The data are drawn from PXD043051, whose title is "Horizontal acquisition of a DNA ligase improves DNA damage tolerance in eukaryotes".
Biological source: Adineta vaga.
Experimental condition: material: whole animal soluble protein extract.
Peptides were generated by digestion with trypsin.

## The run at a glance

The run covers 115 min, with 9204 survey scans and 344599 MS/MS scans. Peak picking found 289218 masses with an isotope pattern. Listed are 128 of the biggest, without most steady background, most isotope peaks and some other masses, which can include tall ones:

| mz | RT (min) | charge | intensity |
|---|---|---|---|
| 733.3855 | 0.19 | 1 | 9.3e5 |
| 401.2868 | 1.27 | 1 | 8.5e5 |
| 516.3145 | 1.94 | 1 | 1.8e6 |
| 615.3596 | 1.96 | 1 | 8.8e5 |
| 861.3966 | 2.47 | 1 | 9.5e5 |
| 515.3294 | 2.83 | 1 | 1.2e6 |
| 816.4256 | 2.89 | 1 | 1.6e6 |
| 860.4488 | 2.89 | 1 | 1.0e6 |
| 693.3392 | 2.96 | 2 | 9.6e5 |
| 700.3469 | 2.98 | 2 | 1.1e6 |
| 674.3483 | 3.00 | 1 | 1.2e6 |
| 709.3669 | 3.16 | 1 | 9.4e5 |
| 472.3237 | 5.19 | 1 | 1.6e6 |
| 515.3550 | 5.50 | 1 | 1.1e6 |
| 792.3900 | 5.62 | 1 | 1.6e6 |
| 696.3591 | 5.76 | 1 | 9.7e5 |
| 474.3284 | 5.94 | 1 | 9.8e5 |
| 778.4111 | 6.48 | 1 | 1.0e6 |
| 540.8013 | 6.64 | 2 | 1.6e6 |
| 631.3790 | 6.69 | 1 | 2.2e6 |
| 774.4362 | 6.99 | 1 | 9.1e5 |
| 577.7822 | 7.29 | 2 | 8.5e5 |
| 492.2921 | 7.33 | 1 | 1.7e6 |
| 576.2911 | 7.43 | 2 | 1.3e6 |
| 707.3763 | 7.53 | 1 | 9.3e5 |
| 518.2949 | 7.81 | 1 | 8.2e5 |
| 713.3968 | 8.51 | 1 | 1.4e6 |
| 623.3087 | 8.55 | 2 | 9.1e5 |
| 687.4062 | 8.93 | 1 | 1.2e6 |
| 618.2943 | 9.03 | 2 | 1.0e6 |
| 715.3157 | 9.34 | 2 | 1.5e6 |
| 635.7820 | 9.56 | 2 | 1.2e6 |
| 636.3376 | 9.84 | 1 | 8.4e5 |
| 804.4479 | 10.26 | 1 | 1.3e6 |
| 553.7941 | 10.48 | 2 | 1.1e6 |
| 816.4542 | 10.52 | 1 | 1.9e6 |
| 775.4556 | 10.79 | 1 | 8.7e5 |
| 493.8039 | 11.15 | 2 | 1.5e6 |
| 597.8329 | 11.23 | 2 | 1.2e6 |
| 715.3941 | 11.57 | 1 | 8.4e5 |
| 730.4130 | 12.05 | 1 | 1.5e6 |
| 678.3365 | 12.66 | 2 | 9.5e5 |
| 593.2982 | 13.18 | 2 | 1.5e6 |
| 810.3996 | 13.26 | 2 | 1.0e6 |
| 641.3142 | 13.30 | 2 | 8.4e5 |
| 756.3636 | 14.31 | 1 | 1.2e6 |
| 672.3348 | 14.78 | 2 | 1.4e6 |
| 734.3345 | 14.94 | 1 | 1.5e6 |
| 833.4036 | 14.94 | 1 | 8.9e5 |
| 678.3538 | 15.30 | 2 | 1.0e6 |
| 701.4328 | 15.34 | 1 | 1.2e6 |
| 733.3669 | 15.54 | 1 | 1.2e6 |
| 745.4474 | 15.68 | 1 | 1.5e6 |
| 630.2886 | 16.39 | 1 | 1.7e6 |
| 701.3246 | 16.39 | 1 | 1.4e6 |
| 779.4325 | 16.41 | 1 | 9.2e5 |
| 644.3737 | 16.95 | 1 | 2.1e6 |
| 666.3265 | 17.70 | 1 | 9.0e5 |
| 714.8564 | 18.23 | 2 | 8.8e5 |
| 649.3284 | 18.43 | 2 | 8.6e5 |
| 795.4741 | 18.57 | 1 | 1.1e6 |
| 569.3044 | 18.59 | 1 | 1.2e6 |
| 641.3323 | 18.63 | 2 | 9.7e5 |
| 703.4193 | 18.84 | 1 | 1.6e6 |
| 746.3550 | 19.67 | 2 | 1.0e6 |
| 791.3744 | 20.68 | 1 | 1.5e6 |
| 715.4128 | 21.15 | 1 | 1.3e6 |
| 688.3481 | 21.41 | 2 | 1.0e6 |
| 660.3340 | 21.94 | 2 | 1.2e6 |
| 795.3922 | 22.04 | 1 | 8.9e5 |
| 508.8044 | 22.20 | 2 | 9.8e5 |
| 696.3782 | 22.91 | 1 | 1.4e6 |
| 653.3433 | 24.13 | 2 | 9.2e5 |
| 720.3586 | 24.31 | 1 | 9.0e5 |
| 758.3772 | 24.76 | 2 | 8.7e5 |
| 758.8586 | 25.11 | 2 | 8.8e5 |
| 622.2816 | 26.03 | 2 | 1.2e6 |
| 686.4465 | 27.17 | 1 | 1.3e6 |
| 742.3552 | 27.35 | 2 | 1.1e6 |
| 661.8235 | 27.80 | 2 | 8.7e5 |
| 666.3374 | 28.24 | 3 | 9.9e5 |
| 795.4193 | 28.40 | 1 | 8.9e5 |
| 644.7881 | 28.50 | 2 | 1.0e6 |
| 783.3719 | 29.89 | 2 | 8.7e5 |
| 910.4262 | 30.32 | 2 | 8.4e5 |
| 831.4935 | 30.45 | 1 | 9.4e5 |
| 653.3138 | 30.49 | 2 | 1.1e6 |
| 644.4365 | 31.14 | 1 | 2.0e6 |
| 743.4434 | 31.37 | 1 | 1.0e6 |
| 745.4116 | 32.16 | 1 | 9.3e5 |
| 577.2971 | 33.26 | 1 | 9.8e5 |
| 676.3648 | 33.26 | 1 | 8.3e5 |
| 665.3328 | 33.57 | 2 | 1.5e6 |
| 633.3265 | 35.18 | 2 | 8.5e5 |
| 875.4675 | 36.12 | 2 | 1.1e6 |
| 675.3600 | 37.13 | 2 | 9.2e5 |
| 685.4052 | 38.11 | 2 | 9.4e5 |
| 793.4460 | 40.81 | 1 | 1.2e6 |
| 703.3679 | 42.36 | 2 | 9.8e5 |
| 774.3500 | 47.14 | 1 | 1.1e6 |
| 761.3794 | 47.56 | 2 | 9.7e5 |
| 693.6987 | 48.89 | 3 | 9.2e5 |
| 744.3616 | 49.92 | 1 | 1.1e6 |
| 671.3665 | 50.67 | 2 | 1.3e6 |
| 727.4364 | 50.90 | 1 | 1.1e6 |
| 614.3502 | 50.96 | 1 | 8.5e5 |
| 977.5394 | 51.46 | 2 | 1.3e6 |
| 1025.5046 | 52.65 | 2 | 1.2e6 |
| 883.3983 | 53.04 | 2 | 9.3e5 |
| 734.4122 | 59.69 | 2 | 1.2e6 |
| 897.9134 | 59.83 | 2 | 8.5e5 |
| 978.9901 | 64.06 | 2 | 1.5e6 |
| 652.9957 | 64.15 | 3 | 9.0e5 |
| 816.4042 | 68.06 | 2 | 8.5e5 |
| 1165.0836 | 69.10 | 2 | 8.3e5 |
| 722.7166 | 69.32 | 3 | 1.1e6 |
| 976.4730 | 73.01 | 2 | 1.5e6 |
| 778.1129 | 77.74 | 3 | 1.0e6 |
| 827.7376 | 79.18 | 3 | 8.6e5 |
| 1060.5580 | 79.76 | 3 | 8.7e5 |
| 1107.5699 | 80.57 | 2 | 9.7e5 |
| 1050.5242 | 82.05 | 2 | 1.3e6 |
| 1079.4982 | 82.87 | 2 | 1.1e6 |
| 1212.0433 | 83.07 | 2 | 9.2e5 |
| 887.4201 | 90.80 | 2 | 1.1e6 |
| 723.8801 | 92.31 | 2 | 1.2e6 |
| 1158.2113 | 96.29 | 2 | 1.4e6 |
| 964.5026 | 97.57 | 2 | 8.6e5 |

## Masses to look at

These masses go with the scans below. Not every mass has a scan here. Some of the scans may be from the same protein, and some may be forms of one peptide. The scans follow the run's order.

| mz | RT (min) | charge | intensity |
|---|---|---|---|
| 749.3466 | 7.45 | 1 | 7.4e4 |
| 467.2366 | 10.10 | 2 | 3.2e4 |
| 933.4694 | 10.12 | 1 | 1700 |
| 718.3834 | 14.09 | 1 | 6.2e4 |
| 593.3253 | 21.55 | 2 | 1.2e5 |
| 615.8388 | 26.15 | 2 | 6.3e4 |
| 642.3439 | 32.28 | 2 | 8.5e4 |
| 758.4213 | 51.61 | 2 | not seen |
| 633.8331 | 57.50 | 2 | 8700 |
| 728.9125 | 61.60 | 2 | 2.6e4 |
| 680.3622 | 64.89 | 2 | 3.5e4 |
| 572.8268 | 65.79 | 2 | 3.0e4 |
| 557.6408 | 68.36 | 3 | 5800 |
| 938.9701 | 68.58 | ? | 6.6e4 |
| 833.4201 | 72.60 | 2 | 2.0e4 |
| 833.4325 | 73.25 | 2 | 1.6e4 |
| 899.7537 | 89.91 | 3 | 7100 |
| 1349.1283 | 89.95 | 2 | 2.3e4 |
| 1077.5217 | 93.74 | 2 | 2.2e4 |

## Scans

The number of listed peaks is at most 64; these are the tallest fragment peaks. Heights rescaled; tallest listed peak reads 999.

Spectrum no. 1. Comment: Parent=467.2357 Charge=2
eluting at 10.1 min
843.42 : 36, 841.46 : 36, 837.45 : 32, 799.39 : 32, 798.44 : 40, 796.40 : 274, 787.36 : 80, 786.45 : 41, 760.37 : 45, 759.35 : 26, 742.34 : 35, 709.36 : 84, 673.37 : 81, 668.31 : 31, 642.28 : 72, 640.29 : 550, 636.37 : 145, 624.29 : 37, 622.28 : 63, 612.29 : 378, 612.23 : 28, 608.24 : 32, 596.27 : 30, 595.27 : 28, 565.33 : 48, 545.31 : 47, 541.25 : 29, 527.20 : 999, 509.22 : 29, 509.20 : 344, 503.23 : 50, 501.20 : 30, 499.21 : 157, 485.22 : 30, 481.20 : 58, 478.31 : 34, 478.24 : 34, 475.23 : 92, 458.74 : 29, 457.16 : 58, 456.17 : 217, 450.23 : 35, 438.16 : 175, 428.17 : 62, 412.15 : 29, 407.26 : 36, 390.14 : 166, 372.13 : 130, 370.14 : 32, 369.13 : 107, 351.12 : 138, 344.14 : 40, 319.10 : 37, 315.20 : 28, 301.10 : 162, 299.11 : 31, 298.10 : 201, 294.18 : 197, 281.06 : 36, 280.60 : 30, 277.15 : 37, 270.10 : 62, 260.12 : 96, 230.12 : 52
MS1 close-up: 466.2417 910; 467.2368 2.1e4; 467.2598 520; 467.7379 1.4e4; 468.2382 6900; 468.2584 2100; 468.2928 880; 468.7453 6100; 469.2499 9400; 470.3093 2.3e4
Annotation: y_2+ at 294.18; y_3+ at 407.26; y_4+ at 478.31; y_5+ at 565.33; y_6+ at 636.37; y_7+ at 796.40; b_2+ at 298.10; b_3+ at 369.13; b_4+ at 456.17; b_5+ at 527.20; b_6+ at 640.29; b_7+ at 787.36; y_2-NH3+ at 277.15; b_3-H2O+ at 351.12; b_4-H2O+ at 438.16; b_5-H2O+ at 509.20; b_6-H2O+ at 622.28; a_2+ at 270.10; a_4+ at 428.17; a_5+ at 499.21; a_6+ at 612.29; ASA internal at 230.12; C(+57.02)ASA internal at 390.14
Call: HC(+57.02)ASAIFK
Est. probability: 0.99
From: Clathrin/coatomer adaptor adaptin-like N-terminal domain-containing protein (EDS130_LOCUS30267, A0A815DA40, Adineta ricciae)

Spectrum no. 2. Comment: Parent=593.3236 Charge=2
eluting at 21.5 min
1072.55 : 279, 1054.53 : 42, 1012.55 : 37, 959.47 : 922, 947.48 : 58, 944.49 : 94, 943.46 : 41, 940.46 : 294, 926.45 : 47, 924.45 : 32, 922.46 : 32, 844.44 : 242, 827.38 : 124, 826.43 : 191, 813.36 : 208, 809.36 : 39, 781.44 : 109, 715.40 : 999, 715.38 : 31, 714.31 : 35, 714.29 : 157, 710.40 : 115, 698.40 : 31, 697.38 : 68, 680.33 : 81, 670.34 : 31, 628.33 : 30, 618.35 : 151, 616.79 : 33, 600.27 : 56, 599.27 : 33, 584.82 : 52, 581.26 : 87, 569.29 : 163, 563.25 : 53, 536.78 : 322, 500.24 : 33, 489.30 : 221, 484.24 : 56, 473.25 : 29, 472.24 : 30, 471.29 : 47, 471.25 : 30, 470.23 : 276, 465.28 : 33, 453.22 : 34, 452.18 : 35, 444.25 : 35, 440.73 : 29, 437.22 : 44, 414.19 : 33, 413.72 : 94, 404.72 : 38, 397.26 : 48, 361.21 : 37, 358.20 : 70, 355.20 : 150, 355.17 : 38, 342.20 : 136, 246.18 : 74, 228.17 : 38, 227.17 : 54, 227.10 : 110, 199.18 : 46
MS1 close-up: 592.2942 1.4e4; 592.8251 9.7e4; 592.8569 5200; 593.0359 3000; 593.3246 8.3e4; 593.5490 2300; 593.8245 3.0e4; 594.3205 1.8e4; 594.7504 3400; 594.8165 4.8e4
Annotation: y_2+ at 246.18; y_3+ at 361.21; y_4+ at 489.30; y_5+ at 618.35; y_6+ at 715.40; y_6++ at 358.20; y_7+ at 844.44; y_8+ at 959.47; y_9+ at 1072.55; y_9++ at 536.78; b_2+ at 227.17; b_3+ at 342.20; b_4+ at 471.25; b_8+ at 940.46; y_2-H2O+ at 228.17; y_4-H2O+ at 471.29; y_6-H2O+ at 697.38; y_7-H2O+ at 826.43; y_7-H2O++ at 413.72; y_9-H2O+ at 1054.53; b_8-H2O+ at 922.46; a_2+ at 199.18; EP internal at 227.10; PEK internal at 355.20; EPEK internal at 484.24; PEKDV internal at 569.29
Call: LLDEPEKDVK
Est. probability: 0.99
From: Clathrin/coatomer adaptor adaptin-like N-terminal domain-containing protein (EDS130_LOCUS30267, A0A815DA40, Adineta ricciae)

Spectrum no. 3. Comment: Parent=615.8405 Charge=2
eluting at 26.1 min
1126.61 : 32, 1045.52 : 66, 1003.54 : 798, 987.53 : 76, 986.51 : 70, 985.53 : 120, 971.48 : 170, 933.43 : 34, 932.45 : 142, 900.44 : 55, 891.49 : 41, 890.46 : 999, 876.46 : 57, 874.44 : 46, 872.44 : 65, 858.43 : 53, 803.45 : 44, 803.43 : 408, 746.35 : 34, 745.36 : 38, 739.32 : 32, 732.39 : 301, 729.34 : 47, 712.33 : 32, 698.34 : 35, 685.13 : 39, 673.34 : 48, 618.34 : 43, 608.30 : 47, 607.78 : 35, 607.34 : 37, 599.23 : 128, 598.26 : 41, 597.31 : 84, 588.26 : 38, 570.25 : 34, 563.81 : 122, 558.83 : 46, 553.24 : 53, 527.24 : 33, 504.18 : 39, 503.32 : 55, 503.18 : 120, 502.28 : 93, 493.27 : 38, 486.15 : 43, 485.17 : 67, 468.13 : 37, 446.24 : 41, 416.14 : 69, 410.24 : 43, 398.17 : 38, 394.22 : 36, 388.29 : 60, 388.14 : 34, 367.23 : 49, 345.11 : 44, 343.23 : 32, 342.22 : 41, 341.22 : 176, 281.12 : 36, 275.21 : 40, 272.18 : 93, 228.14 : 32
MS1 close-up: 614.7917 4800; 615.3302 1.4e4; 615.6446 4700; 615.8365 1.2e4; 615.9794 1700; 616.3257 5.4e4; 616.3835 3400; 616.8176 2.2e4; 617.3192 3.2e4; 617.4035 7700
Annotation: y_2+ at 275.21; y_3+ at 388.29; y_4+ at 503.32; y_5+ at 618.34; y_6+ at 732.39; y_7+ at 803.43; y_8+ at 890.46; y_9+ at 1003.54; y_9++ at 502.28; y_10++ at 558.83; b_2+ at 228.14; b_3+ at 341.22; y_8-H2O+ at 872.44; y_9-H2O+ at 985.53; y_9-NH3+ at 986.51; y_9-H2O++ at 493.27; b_4-H2O+ at 410.24; NDD internal at 345.11; ANDD internal at 416.14
Call: NLLSANDDLKK
Est. probability: 0.99
From: Clathrin/coatomer adaptor adaptin-like N-terminal domain-containing protein (EDS130_LOCUS30267, A0A815DA40, Adineta ricciae)

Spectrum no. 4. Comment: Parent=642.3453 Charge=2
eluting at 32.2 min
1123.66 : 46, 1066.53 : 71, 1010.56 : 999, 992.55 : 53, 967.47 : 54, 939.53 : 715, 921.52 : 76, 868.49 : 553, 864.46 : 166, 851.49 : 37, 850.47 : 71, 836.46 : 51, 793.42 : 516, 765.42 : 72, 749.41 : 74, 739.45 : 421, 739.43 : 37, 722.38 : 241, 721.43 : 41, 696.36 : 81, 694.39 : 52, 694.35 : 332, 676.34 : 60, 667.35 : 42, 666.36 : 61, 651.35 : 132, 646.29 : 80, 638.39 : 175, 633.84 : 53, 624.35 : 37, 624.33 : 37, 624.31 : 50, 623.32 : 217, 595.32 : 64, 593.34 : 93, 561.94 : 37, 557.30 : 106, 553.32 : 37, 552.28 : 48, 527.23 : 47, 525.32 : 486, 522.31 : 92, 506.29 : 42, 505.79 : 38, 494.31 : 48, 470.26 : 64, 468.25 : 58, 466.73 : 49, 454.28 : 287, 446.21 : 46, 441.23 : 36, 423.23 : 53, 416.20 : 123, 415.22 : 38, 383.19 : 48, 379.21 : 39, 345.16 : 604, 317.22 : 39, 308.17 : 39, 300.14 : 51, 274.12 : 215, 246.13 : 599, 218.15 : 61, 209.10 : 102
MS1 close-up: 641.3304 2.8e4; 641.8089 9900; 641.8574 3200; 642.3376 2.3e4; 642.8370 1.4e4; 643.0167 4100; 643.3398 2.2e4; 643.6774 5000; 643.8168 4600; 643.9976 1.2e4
Annotation: y_2+ at 218.15; y_3+ at 317.22; y_4+ at 454.28; y_5+ at 525.32; y_6+ at 638.39; y_7+ at 739.45; y_8+ at 868.49; y_9+ at 939.53; y_10+ at 1010.56; y_10++ at 505.79; y_11+ at 1123.66; b_2+ at 274.12; b_3+ at 345.16; b_4+ at 416.20; b_6+ at 646.29; b_9+ at 967.47; b_10+ at 1066.53; y_7-H2O+ at 721.43; y_8-H2O+ at 850.47; y_9-H2O+ at 921.52; y_10-H2O+ at 992.55; y_11-H2O++ at 553.32; b_5-H2O+ at 527.23; a_2+ at 246.13; AH internal at 209.10; AHV internal at 308.17; AHVA internal at 379.21; y_10++ isotope at 506.29
Call: C(+57.02)LAAETIAHVAK
Est. probability: 0.99
From: Clathrin/coatomer adaptor adaptin-like N-terminal domain-containing protein (EDS130_LOCUS30267, A0A815DA40, Adineta ricciae)

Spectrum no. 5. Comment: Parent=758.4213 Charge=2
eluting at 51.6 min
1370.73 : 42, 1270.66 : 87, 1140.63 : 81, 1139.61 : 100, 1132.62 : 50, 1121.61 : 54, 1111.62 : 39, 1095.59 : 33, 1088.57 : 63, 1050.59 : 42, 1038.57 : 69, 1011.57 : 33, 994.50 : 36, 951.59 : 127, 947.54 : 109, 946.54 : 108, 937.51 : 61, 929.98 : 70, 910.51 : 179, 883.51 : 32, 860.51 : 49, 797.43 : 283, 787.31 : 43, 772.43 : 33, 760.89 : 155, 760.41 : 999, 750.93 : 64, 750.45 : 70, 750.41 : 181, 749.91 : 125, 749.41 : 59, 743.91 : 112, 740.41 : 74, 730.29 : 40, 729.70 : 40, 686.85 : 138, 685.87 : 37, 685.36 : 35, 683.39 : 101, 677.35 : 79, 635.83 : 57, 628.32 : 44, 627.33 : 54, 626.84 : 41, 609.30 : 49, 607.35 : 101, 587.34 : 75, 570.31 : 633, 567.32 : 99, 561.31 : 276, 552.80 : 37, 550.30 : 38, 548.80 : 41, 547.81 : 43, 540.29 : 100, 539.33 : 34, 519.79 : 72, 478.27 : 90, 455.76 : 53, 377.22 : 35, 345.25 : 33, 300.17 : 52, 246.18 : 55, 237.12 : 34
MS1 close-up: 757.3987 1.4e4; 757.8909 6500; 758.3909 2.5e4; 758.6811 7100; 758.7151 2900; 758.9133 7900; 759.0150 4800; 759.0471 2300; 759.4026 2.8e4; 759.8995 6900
Annotation: y_2+ at 246.18; y_3+ at 377.22; y_4+ at 478.27; y_9+ at 946.54; y_11+ at 1132.62; b_5+ at 570.31; b_6+ at 683.39; b_7+ at 740.41; b_8+ at 797.43; b_9+ at 910.51; b_9++ at 455.76; b_10+ at 1038.57; b_10++ at 519.79; b_11+ at 1139.61; b_12+ at 1270.66; b_12++ at 635.83; b_13++ at 685.36; b_11-H2O+ at 1121.61; b_11-H2O++ at 561.31; b_12-H2O++ at 626.84; b_12-NH3++ at 627.33; a_11+ at 1111.62; parent-H2O++ at 749.41; parent-NH3++ at 749.91; parent-NH3++ isotope at 750.41
Call: RNIADLGGLQTMVK
Est. probability: 0.99
From: Clathrin/coatomer adaptor adaptin-like N-terminal domain-containing protein (EDS130_LOCUS30267, A0A815DA40, Adineta ricciae)

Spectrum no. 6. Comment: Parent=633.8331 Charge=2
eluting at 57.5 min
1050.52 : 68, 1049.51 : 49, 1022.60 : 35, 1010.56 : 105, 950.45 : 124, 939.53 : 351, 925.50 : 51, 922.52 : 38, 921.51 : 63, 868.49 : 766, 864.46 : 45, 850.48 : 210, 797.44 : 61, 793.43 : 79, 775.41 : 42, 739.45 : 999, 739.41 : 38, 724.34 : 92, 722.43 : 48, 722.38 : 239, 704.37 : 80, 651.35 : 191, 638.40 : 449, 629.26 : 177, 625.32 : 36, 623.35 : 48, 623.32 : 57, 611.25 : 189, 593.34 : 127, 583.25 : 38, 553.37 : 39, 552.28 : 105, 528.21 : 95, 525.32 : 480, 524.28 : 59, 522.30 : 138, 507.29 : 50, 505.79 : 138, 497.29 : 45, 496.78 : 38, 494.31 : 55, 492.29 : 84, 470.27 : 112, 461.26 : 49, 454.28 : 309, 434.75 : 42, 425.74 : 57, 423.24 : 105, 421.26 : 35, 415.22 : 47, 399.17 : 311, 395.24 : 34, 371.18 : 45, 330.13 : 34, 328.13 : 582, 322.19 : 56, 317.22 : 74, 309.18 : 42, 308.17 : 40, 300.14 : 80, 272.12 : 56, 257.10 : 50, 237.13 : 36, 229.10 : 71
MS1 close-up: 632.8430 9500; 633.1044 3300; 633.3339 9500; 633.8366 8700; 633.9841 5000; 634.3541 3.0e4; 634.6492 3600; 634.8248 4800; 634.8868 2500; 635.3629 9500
Relative to scan 4, this peptide measures about 17.02 Da lighter. Recurring here: that scan's y_4+, y_5+, y_6+, y_7+, y_8+, y_9+, y_10+ and y_10++. Shifted by that mass: scan 4's b_2+ to 257.10, b_3+ to 328.13, b_4+ to 399.17, b_6+ to 629.26, b_9+ to 950.45.
Annotation: y_3+ at 317.22; y_4+ at 454.28; y_5+ at 525.32; y_6+ at 638.40; y_7+ at 739.45; y_8+ at 868.49; y_8++ at 434.75; y_9+ at 939.53; y_9++ at 470.27; y_10+ at 1010.56; y_10++ at 505.79; b_2+ at 257.10; b_3+ at 328.13; b_4+ at 399.17; b_5+ at 528.21; b_6+ at 629.26; b_9+ at 950.45; b_10+ at 1049.51; y_7-NH3+ at 722.43; y_8-H2O+ at 850.48; y_8-H2O++ at 425.74; y_9-H2O+ at 921.51; y_9-H2O++ at 461.26; y_10-H2O++ at 496.78; b_6-H2O+ at 611.25; b_7-H2O+ at 724.34; a_2+ at 229.10; a_3+ at 300.14; a_4+ at 371.18; parent-NH3++ at 625.32; HV internal at 237.13; AAE internal at 272.12; AHV internal at 308.17; IAH internal at 322.19; AETI internal at 415.22; IAHV internal at 421.26; TIAH internal at 423.24
Call: C(+39.99)LAAETIAHVAK
Est. probability: 0.75
From: Clathrin/coatomer adaptor adaptin-like N-terminal domain-containing protein (EDS130_LOCUS30267, A0A815DA40, Adineta ricciae), if the peptide is right

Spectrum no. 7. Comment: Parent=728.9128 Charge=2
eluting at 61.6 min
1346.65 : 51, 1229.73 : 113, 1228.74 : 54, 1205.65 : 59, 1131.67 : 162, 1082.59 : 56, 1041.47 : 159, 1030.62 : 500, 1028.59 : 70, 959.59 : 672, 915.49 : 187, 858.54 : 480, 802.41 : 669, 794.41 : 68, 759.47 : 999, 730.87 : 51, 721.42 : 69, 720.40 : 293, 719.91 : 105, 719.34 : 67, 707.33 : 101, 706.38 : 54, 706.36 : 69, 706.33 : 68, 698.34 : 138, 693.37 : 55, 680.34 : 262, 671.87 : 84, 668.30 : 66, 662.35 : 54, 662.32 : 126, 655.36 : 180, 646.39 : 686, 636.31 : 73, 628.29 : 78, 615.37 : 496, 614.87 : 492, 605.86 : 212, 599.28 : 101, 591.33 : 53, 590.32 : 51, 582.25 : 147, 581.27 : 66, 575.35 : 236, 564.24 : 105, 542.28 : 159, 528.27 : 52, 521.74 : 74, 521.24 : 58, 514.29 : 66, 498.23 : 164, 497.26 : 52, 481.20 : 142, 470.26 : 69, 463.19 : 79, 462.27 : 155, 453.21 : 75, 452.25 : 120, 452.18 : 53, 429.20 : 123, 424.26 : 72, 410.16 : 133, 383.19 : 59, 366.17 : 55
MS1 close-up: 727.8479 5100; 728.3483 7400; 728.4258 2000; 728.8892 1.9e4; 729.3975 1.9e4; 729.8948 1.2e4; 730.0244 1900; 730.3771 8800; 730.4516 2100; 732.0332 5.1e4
Annotation: y_4+ at 462.27; y_5+ at 575.35; y_6+ at 646.39; y_7+ at 759.47; y_8+ at 858.54; y_9+ at 959.59; y_10+ at 1030.62; y_11+ at 1131.67; y_12+ at 1228.74; y_12++ at 614.87; b_6+ at 498.23; b_7+ at 599.28; b_8+ at 698.34; b_12+ at 1082.59; y_12-H2O++ at 605.86; b_5-NH3+ at 410.16; b_6-NH3+ at 481.20; b_7-H2O+ at 581.27; b_7-NH3+ at 582.25; b_8-H2O+ at 680.34; b_9-NH3+ at 794.41; parent-H2O++ at 719.91; parent-NH3++ at 720.40; PTATV internal at 470.26; y_12++ isotope at 615.37
Call: GGNPTATVIALSSIR
Est. probability: 0.99
From: Clathrin/coatomer adaptor adaptin-like N-terminal domain-containing protein (EDS130_LOCUS30267, A0A815DA40, Adineta ricciae)
Likely also present: ALDELIPDWKEK (2+), giving b_4+ at 429.20; b_5+ at 542.28; b_6+ at 655.36; y_6+ at 802.41

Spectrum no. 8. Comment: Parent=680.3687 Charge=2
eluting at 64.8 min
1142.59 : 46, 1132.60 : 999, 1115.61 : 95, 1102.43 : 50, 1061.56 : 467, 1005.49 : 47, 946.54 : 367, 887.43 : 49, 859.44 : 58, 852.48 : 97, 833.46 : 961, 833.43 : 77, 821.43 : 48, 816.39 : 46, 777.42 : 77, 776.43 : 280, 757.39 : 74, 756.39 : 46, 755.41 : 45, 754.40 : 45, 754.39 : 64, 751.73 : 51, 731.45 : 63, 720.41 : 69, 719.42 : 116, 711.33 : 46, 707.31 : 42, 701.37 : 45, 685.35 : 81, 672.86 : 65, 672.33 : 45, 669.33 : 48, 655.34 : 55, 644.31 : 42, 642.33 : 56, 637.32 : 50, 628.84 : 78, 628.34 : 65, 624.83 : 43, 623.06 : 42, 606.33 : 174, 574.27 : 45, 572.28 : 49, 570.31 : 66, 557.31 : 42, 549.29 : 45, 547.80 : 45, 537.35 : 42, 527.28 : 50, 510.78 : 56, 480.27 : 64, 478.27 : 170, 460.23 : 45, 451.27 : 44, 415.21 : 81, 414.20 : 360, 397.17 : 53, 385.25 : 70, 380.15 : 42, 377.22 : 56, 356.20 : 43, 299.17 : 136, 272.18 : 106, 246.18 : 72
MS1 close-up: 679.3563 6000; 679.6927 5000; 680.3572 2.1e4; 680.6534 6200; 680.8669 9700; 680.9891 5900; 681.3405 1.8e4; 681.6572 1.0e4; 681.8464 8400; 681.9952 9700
Compared with scan 5, this peptide measures about 156.11 Da lighter. Shared peaks include that scan's y_2+, y_3+, y_4+, y_9+ and y_11+. Moved by the same mass: that scan's b_5+ to 414.20 (b_4+ here), b_6+ to 527.28 (b_5+ here), b_9+ to 754.40 (b_8+ here).
Annotation: y_2+ at 246.18; y_3+ at 377.22; y_4+ at 478.27; y_5+ at 606.33; y_6+ at 719.42; y_7+ at 776.43; y_8+ at 833.46; y_9+ at 946.54; y_10+ at 1061.56; y_11+ at 1132.60; b_3+ at 299.17; b_4+ at 414.20; b_5+ at 527.28; b_8+ at 754.40; b_4-NH3+ at 397.17
Call: NIADLGGLQTMVK
Est. probability: 0.99
From: Clathrin/coatomer adaptor adaptin-like N-terminal domain-containing protein (EDS130_LOCUS30267, A0A815DA40, Adineta ricciae)

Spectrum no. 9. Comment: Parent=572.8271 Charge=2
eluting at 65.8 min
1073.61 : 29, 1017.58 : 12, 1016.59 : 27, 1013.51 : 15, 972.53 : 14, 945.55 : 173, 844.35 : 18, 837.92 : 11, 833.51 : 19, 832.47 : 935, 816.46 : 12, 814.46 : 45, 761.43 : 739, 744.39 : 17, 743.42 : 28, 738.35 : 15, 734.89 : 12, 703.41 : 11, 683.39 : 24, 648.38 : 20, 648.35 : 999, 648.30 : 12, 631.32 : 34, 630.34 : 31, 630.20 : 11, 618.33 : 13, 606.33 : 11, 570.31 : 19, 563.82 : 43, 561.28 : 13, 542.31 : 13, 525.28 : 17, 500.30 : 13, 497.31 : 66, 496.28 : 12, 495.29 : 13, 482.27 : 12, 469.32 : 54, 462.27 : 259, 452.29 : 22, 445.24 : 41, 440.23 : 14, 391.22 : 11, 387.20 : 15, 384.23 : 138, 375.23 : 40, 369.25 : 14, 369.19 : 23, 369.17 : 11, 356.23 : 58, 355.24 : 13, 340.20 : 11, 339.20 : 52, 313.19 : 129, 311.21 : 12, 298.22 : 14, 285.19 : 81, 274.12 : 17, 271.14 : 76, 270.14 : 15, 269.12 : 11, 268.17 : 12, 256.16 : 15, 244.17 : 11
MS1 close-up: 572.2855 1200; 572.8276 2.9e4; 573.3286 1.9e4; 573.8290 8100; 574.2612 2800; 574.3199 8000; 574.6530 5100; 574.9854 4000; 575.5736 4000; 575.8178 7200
Annotation: y_3+ at 375.23; y_4+ at 462.27; y_5+ at 648.35; y_6+ at 761.43; y_7+ at 832.47; y_8+ at 945.55; y_9+ at 1016.59; y_10+ at 1073.61; b_4+ at 313.19; b_5+ at 384.23; b_6+ at 497.31; b_7+ at 683.39; y_4-NH3+ at 445.24; y_5-H2O+ at 630.34; y_5-NH3+ at 631.32; y_6-H2O+ at 743.42; y_7-H2O+ at 814.46; a_4+ at 285.19; a_5+ at 356.23; a_6+ at 469.32; parent-H2O++ at 563.82; ALA internal at 256.16; WS internal at 274.12; LWS-H2O internal at 369.19; ALAL internal at 369.25; LWS internal at 387.20
Call: AGALALWSLSR
Est. probability: 0.99
From: Clathrin/coatomer adaptor adaptin-like N-terminal domain-containing protein (EDS130_LOCUS30267, A0A815DA40, Adineta ricciae)

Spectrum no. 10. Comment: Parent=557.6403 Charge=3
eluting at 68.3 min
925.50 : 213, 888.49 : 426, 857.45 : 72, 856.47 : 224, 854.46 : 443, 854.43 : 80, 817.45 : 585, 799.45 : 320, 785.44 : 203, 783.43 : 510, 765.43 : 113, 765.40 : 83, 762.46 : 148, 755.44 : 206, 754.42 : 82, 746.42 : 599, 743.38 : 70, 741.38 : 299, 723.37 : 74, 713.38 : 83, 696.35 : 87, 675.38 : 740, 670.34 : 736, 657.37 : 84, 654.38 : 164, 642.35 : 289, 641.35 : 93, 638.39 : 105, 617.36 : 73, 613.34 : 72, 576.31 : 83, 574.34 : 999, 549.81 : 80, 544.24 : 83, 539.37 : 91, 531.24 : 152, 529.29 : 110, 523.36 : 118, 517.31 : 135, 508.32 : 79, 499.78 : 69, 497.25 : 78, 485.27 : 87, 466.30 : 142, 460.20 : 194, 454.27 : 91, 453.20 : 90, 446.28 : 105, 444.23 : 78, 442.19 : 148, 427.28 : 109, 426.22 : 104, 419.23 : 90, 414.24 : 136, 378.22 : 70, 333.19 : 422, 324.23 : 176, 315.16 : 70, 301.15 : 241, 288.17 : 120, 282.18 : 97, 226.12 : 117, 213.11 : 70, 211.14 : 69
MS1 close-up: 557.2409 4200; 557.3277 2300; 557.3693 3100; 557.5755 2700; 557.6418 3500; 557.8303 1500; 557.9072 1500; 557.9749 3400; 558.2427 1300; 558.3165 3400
Annotation: y_2+ at 333.19; y_3+ at 446.28; y_4+ at 517.31; y_5+ at 574.34; y_6+ at 675.38; y_7+ at 746.42; y_8+ at 817.45; y_9+ at 888.49; y_15++ at 785.44; b_4+ at 460.20; b_6+ at 670.34; b_7+ at 783.43; b_8+ at 854.46; b_9+ at 925.50; y_6-H2O+ at 657.37; y_8-H2O+ at 799.45; b_4-H2O+ at 442.19; a_6+ at 642.35; PL internal at 211.14; AATG internal at 301.15; AAAT internal at 315.16; PLL internal at 324.23; N(+0.98)KPL internal at 454.27; PLLAA internal at 466.30
Call: TDN(+0.98)KPLLAAATGAIWK
Est. probability: 0.95
From: Clathrin/coatomer adaptor adaptin-like N-terminal domain-containing protein (EDS130_LOCUS30267, A0A815DA40, Adineta ricciae)

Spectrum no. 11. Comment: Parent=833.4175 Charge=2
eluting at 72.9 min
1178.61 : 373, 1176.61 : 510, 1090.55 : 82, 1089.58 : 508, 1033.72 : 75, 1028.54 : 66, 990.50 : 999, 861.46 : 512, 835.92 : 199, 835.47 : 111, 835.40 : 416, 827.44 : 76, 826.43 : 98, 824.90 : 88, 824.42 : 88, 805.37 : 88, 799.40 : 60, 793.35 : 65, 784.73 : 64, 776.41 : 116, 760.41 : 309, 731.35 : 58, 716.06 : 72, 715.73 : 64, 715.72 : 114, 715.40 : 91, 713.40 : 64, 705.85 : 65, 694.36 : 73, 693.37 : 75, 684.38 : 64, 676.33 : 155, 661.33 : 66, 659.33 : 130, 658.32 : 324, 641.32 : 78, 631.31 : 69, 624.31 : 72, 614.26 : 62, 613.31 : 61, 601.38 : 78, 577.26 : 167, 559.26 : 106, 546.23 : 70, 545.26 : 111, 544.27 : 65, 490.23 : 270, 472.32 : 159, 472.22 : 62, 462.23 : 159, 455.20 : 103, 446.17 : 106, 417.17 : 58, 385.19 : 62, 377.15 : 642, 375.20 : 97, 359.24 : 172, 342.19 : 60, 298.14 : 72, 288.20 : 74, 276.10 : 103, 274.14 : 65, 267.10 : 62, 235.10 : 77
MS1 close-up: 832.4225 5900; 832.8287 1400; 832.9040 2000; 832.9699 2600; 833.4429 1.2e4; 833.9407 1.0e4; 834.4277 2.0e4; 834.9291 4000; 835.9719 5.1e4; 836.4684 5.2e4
Annotation: y_2+ at 288.20; y_3+ at 359.24; y_4+ at 472.32; y_6+ at 760.41; y_7+ at 861.46; y_8+ at 990.50; y_9+ at 1089.58; y_10+ at 1176.61; b_3+ at 377.15; b_4+ at 490.23; b_5+ at 577.26; b_6+ at 676.33; b_7+ at 805.37; y_12-H2O++ at 693.37; b_4-H2O+ at 472.22; b_5-H2O+ at 559.26; b_6-H2O+ at 658.32; a_2+ at 235.10; a_4+ at 462.23; parent-H2O++ at 824.42; parent-NH3++ at 824.90; FNL internal at 375.20
Call: DFNLSVETC(+57.02)QIAIR
Est. probability: 0.99
From: Clathrin/coatomer adaptor adaptin-like N-terminal domain-containing protein (EDS130_LOCUS30267, A0A815DA40, Adineta ricciae)

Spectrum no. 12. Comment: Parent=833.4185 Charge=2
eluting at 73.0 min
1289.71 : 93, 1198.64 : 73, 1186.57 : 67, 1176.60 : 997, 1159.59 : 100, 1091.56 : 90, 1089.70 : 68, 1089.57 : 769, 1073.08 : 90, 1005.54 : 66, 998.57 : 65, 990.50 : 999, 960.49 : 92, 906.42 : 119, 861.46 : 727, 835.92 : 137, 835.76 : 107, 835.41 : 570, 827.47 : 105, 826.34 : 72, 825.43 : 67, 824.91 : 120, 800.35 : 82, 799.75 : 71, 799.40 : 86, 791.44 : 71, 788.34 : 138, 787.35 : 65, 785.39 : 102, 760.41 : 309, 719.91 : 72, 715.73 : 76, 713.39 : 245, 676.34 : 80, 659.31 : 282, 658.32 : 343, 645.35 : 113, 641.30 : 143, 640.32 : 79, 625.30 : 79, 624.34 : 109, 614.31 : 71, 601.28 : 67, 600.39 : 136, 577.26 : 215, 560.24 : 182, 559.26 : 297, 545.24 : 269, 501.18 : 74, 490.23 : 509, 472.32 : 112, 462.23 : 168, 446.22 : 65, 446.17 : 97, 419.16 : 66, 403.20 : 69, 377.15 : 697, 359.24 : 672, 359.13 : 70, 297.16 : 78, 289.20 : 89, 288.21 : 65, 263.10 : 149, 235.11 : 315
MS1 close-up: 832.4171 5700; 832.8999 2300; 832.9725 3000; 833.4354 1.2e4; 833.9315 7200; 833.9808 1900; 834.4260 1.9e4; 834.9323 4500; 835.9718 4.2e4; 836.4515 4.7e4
Same precursor as scan 11 and at about the same time. The peaks in common include scan 11's y_2+, y_3+, y_4+, y_6+, y_7+, y_8+, y_9+ and y_10+.
Annotation: y_2+ at 288.21; y_3+ at 359.24; y_4+ at 472.32; y_5+ at 600.39; y_6+ at 760.41; y_7+ at 861.46; y_8+ at 990.50; y_9+ at 1089.57; y_10+ at 1176.60; y_11+ at 1289.71; y_11++ at 645.35; b_2+ at 263.10; b_3+ at 377.15; b_4+ at 490.23; b_5+ at 577.26; b_6+ at 676.34; b_8+ at 906.42; y_10-NH3+ at 1159.59; b_3-H2O+ at 359.13; b_5-H2O+ at 559.26; b_5-NH3+ at 560.24; b_6-H2O+ at 658.32; b_6-NH3+ at 659.31; b_7-H2O+ at 787.35; b_7-NH3+ at 788.34; a_2+ at 235.11; a_4+ at 462.23; parent-NH3++ at 824.91
Call: DFNLSVETC(+57.02)QIAIR
Est. probability: 0.99
From: Clathrin/coatomer adaptor adaptin-like N-terminal domain-containing protein (EDS130_LOCUS30267, A0A815DA40, Adineta ricciae)

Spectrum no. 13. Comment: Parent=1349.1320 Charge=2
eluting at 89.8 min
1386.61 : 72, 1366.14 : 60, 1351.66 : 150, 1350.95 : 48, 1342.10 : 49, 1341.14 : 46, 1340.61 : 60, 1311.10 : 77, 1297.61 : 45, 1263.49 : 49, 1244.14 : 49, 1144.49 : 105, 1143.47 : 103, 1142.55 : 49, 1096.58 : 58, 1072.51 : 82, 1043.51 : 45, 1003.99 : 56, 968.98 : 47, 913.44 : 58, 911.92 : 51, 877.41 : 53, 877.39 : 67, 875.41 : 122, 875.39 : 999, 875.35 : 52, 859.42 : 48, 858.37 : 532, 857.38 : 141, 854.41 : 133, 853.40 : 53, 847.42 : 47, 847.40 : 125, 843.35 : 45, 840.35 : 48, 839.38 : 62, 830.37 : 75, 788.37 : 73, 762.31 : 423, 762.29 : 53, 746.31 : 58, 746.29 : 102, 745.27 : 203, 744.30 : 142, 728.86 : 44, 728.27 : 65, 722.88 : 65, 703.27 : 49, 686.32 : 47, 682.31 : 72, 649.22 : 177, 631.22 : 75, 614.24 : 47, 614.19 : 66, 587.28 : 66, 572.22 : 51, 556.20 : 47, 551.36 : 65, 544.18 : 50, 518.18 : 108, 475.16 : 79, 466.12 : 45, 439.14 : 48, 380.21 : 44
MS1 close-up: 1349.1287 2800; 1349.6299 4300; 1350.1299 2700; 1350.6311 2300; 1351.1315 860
Annotation: y_5+ at 682.31; y_7+ at 854.41; y_9+ at 1143.47; y_16++ at 911.92; b_5+ at 518.18; b_6+ at 649.22; b_7+ at 762.31; b_8+ at 875.39; b_11+ at 1142.55; b_6-H2O+ at 631.22; b_7-H2O+ at 744.30; b_7-NH3+ at 745.27; b_8-H2O+ at 857.38; b_8-NH3+ at 858.37; a_8+ at 847.40; parent-NH3++ at 1340.61; NDNM internal at 475.16
Call: SSNDNMLIPVAGIIEEC(+57.02)ATDQTYR
Est. probability: 0.90
From: Clathrin/coatomer adaptor adaptin-like N-terminal domain-containing protein (EDS130_LOCUS30267, A0A815DA40, Adineta ricciae)

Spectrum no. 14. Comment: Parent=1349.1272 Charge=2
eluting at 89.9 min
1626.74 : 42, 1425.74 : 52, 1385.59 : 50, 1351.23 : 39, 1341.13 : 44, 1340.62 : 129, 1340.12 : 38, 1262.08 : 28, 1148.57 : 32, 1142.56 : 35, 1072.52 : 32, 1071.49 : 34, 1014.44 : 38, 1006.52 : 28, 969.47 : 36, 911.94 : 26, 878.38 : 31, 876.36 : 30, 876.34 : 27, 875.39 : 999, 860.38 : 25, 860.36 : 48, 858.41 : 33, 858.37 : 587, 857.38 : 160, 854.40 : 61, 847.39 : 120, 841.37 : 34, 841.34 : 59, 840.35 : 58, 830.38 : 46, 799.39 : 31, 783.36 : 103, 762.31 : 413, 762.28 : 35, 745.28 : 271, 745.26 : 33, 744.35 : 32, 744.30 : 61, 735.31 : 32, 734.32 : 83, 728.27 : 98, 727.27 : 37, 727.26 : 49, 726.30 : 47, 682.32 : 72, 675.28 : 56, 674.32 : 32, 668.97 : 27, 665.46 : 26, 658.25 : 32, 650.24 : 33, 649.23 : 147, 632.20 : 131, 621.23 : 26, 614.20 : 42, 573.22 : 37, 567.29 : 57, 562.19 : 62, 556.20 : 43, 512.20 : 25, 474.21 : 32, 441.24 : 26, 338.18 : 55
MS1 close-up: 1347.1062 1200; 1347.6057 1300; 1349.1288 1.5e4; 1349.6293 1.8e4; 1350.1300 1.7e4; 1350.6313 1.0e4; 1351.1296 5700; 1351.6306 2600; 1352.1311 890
The same precursor as scan 13 and at about the same time. The peaks in common include that scan's b_6+, b_7+, b_8+, b_11+, y_5+, y_7+ and y_16++.
Annotation: y_2+ at 338.18; y_4+ at 567.29; y_5+ at 682.32; y_6+ at 783.36; y_7+ at 854.40; y_8+ at 1014.44; y_11+ at 1385.59; y_14+ at 1626.74; y_16++ at 911.94; y_22++ at 1262.08; b_6+ at 649.23; b_7+ at 762.31; b_8+ at 875.39; b_10+ at 1071.49; b_11+ at 1142.56; b_14+ at 1425.74; b_6-NH3+ at 632.20; b_7-H2O+ at 744.30; b_7-NH3+ at 745.28; b_8-H2O+ at 857.38; b_8-NH3+ at 858.37; a_6+ at 621.23; a_7+ at 734.32; a_8+ at 847.39; parent-H2O++ at 1340.12; parent-NH3++ at 1340.62
Call: SSNDNMLIPVAGIIEEC(+57.02)ATDQTYR
Est. probability: 0.99
From: Clathrin/coatomer adaptor adaptin-like N-terminal domain-containing protein (EDS130_LOCUS30267, A0A815DA40, Adineta ricciae)

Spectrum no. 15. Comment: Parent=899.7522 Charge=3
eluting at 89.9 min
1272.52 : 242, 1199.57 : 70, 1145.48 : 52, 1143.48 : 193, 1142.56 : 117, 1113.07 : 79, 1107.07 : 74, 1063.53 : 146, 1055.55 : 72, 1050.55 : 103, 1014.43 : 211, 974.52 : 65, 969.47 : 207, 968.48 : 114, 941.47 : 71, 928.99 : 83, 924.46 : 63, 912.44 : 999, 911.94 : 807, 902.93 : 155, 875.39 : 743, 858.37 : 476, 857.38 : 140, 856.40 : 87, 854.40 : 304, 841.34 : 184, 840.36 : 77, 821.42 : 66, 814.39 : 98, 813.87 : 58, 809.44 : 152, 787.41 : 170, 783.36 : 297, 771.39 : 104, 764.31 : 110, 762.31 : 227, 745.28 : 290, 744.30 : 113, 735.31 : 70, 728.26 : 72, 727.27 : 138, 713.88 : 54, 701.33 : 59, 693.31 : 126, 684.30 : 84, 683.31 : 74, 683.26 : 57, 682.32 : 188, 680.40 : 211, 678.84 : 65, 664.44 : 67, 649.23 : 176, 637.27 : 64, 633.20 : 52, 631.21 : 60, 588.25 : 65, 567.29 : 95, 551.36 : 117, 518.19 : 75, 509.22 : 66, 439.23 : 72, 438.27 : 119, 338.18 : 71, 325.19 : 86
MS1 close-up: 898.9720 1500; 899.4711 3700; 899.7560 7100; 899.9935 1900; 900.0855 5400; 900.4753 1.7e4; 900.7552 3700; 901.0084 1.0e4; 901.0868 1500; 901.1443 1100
Same neutral mass as scan 14, in a different charge state and at about the same time. Shared peaks include scan 14's b_11+, y_2+, y_4+, y_5+, y_6+, y_7+, y_8+ and y_16++.
Annotation: y_2+ at 338.18; y_3+ at 439.23; y_4+ at 567.29; y_5+ at 682.32; y_6+ at 783.36; y_7+ at 854.40; y_8+ at 1014.43; y_9+ at 1143.48; y_10+ at 1272.52; y_11++ at 693.31; y_14++ at 813.87; y_16++ at 911.94; y_17++ at 968.48; b_5+ at 518.19; b_6+ at 649.23; b_7+ at 762.31; b_8+ at 875.39; b_11+ at 1142.56; b_12+ at 1199.57; y_11-H2O++ at 684.30; y_16-H2O++ at 902.93; b_6-H2O+ at 631.21; b_7-H2O+ at 744.30; b_7-NH3+ at 745.28; b_8-H2O+ at 857.38; b_8-NH3+ at 858.37; PVAG internal at 325.19; PVAGI internal at 438.27; PVAGII internal at 551.36; y_16++ isotope at 912.44
Call: SSNDNMLIPVAGIIEEC(+57.02)ATDQTYR
Est. probability: 0.99
From: Clathrin/coatomer adaptor adaptin-like N-terminal domain-containing protein (EDS130_LOCUS30267, A0A815DA40, Adineta ricciae)

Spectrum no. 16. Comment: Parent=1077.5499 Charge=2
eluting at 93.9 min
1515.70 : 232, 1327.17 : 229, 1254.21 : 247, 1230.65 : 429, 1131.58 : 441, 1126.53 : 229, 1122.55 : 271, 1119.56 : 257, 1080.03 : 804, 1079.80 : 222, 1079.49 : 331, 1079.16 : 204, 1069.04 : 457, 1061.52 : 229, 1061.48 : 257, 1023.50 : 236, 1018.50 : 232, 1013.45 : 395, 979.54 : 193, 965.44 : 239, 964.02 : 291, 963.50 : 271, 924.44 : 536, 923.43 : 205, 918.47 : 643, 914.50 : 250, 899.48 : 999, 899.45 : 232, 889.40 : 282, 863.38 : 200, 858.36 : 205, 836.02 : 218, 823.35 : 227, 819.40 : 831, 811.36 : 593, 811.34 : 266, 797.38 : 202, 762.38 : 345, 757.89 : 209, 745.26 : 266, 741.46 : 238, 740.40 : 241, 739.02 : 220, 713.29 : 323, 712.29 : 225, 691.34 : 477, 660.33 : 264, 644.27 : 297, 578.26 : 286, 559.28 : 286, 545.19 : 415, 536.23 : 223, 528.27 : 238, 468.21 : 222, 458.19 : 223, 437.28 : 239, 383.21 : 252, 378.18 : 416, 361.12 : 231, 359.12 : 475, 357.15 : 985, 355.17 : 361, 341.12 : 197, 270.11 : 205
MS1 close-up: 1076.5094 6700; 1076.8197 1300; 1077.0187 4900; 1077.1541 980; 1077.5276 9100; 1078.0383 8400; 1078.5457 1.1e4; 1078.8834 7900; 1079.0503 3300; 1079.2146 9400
Annotation: y_3+ at 378.18; y_5+ at 578.26; y_6+ at 691.34; y_7+ at 762.38; y_8+ at 819.40; y_9+ at 918.47; y_11+ at 1131.58; y_12+ at 1230.65; y_17++ at 899.48; y_18++ at 963.50; b_3+ at 357.15; b_6+ at 712.29; b_7+ at 811.36; b_8+ at 924.44; b_9+ at 1023.50; parent-NH3++ at 1069.04; AEC(+57.02) internal at 361.12
Call: NNQPEEVLVNVVGAIAEC(+57.02)AK
Est. probability: 0.70
Next best: NNQPEEVLVNVVGALAEC(+57.02)AK (0.30)
The I/L forms fit the peaks equally well.
From: a variant or close relative of Clathrin/coatomer adaptor adaptin-like N-terminal domain-containing protein (EDS130_LOCUS30267, A0A815DA40, Adineta ricciae)

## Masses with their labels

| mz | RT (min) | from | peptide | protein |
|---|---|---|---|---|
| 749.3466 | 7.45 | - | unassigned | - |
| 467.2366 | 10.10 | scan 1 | HC(+57.02)ASAIFK | Clathrin/coatomer adaptor adaptin-like N-terminal domain-containing protein (A0A815DA40) |
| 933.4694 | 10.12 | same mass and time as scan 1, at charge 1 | HC(+57.02)ASAIFK | Clathrin/coatomer adaptor adaptin-like N-terminal domain-containing protein (A0A815DA40) |
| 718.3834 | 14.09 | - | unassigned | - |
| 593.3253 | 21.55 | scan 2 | LLDEPEKDVK | Clathrin/coatomer adaptor adaptin-like N-terminal domain-containing protein (A0A815DA40) |
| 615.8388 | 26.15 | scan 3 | NLLSANDDLKK | Clathrin/coatomer adaptor adaptin-like N-terminal domain-containing protein (A0A815DA40) |
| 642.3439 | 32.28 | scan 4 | C(+57.02)LAAETIAHVAK | Clathrin/coatomer adaptor adaptin-like N-terminal domain-containing protein (A0A815DA40) |
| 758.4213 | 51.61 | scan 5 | RNIADLGGLQTMVK | Clathrin/coatomer adaptor adaptin-like N-terminal domain-containing protein (A0A815DA40) |
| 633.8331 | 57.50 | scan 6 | C(+39.99)LAAETIAHVAK (uncertain) | Clathrin/coatomer adaptor adaptin-like N-terminal domain-containing protein (A0A815DA40), if the peptide is right |
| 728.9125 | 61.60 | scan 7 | GGNPTATVIALSSIR | Clathrin/coatomer adaptor adaptin-like N-terminal domain-containing protein (A0A815DA40) |
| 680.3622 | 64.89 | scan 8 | NIADLGGLQTMVK | Clathrin/coatomer adaptor adaptin-like N-terminal domain-containing protein (A0A815DA40) |
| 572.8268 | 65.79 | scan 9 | AGALALWSLSR | Clathrin/coatomer adaptor adaptin-like N-terminal domain-containing protein (A0A815DA40) |
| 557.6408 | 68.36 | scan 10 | TDN(+0.98)KPLLAAATGAIWK | Clathrin/coatomer adaptor adaptin-like N-terminal domain-containing protein (A0A815DA40) |
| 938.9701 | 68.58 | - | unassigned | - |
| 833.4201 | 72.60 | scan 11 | DFNLSVETC(+57.02)QIAIR | Clathrin/coatomer adaptor adaptin-like N-terminal domain-containing protein (A0A815DA40) |
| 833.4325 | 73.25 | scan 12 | DFNLSVETC(+57.02)QIAIR | Clathrin/coatomer adaptor adaptin-like N-terminal domain-containing protein (A0A815DA40) |
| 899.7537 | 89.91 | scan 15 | SSNDNMLIPVAGIIEEC(+57.02)ATDQTYR | Clathrin/coatomer adaptor adaptin-like N-terminal domain-containing protein (A0A815DA40) |
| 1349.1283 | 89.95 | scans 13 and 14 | SSNDNMLIPVAGIIEEC(+57.02)ATDQTYR | Clathrin/coatomer adaptor adaptin-like N-terminal domain-containing protein (A0A815DA40) |
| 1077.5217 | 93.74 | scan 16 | NNQPEEVLVNVVGAIAEC(+57.02)AK (I or L uncertain) | a variant or close relative of Clathrin/coatomer adaptor adaptin-like N-terminal domain-containing protein (A0A815DA40) |

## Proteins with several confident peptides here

- Scans 1, 2, 3, 4, 5, 7, 8, 9, 10, 11, 12, 13, 14, 15 and 16: 12 peptides of Clathrin/coatomer adaptor adaptin-like N-terminal domain-containing protein (EDS130_LOCUS30267, A0A815DA40, Adineta ricciae) or of its close relatives. Scan 6 may belong here too.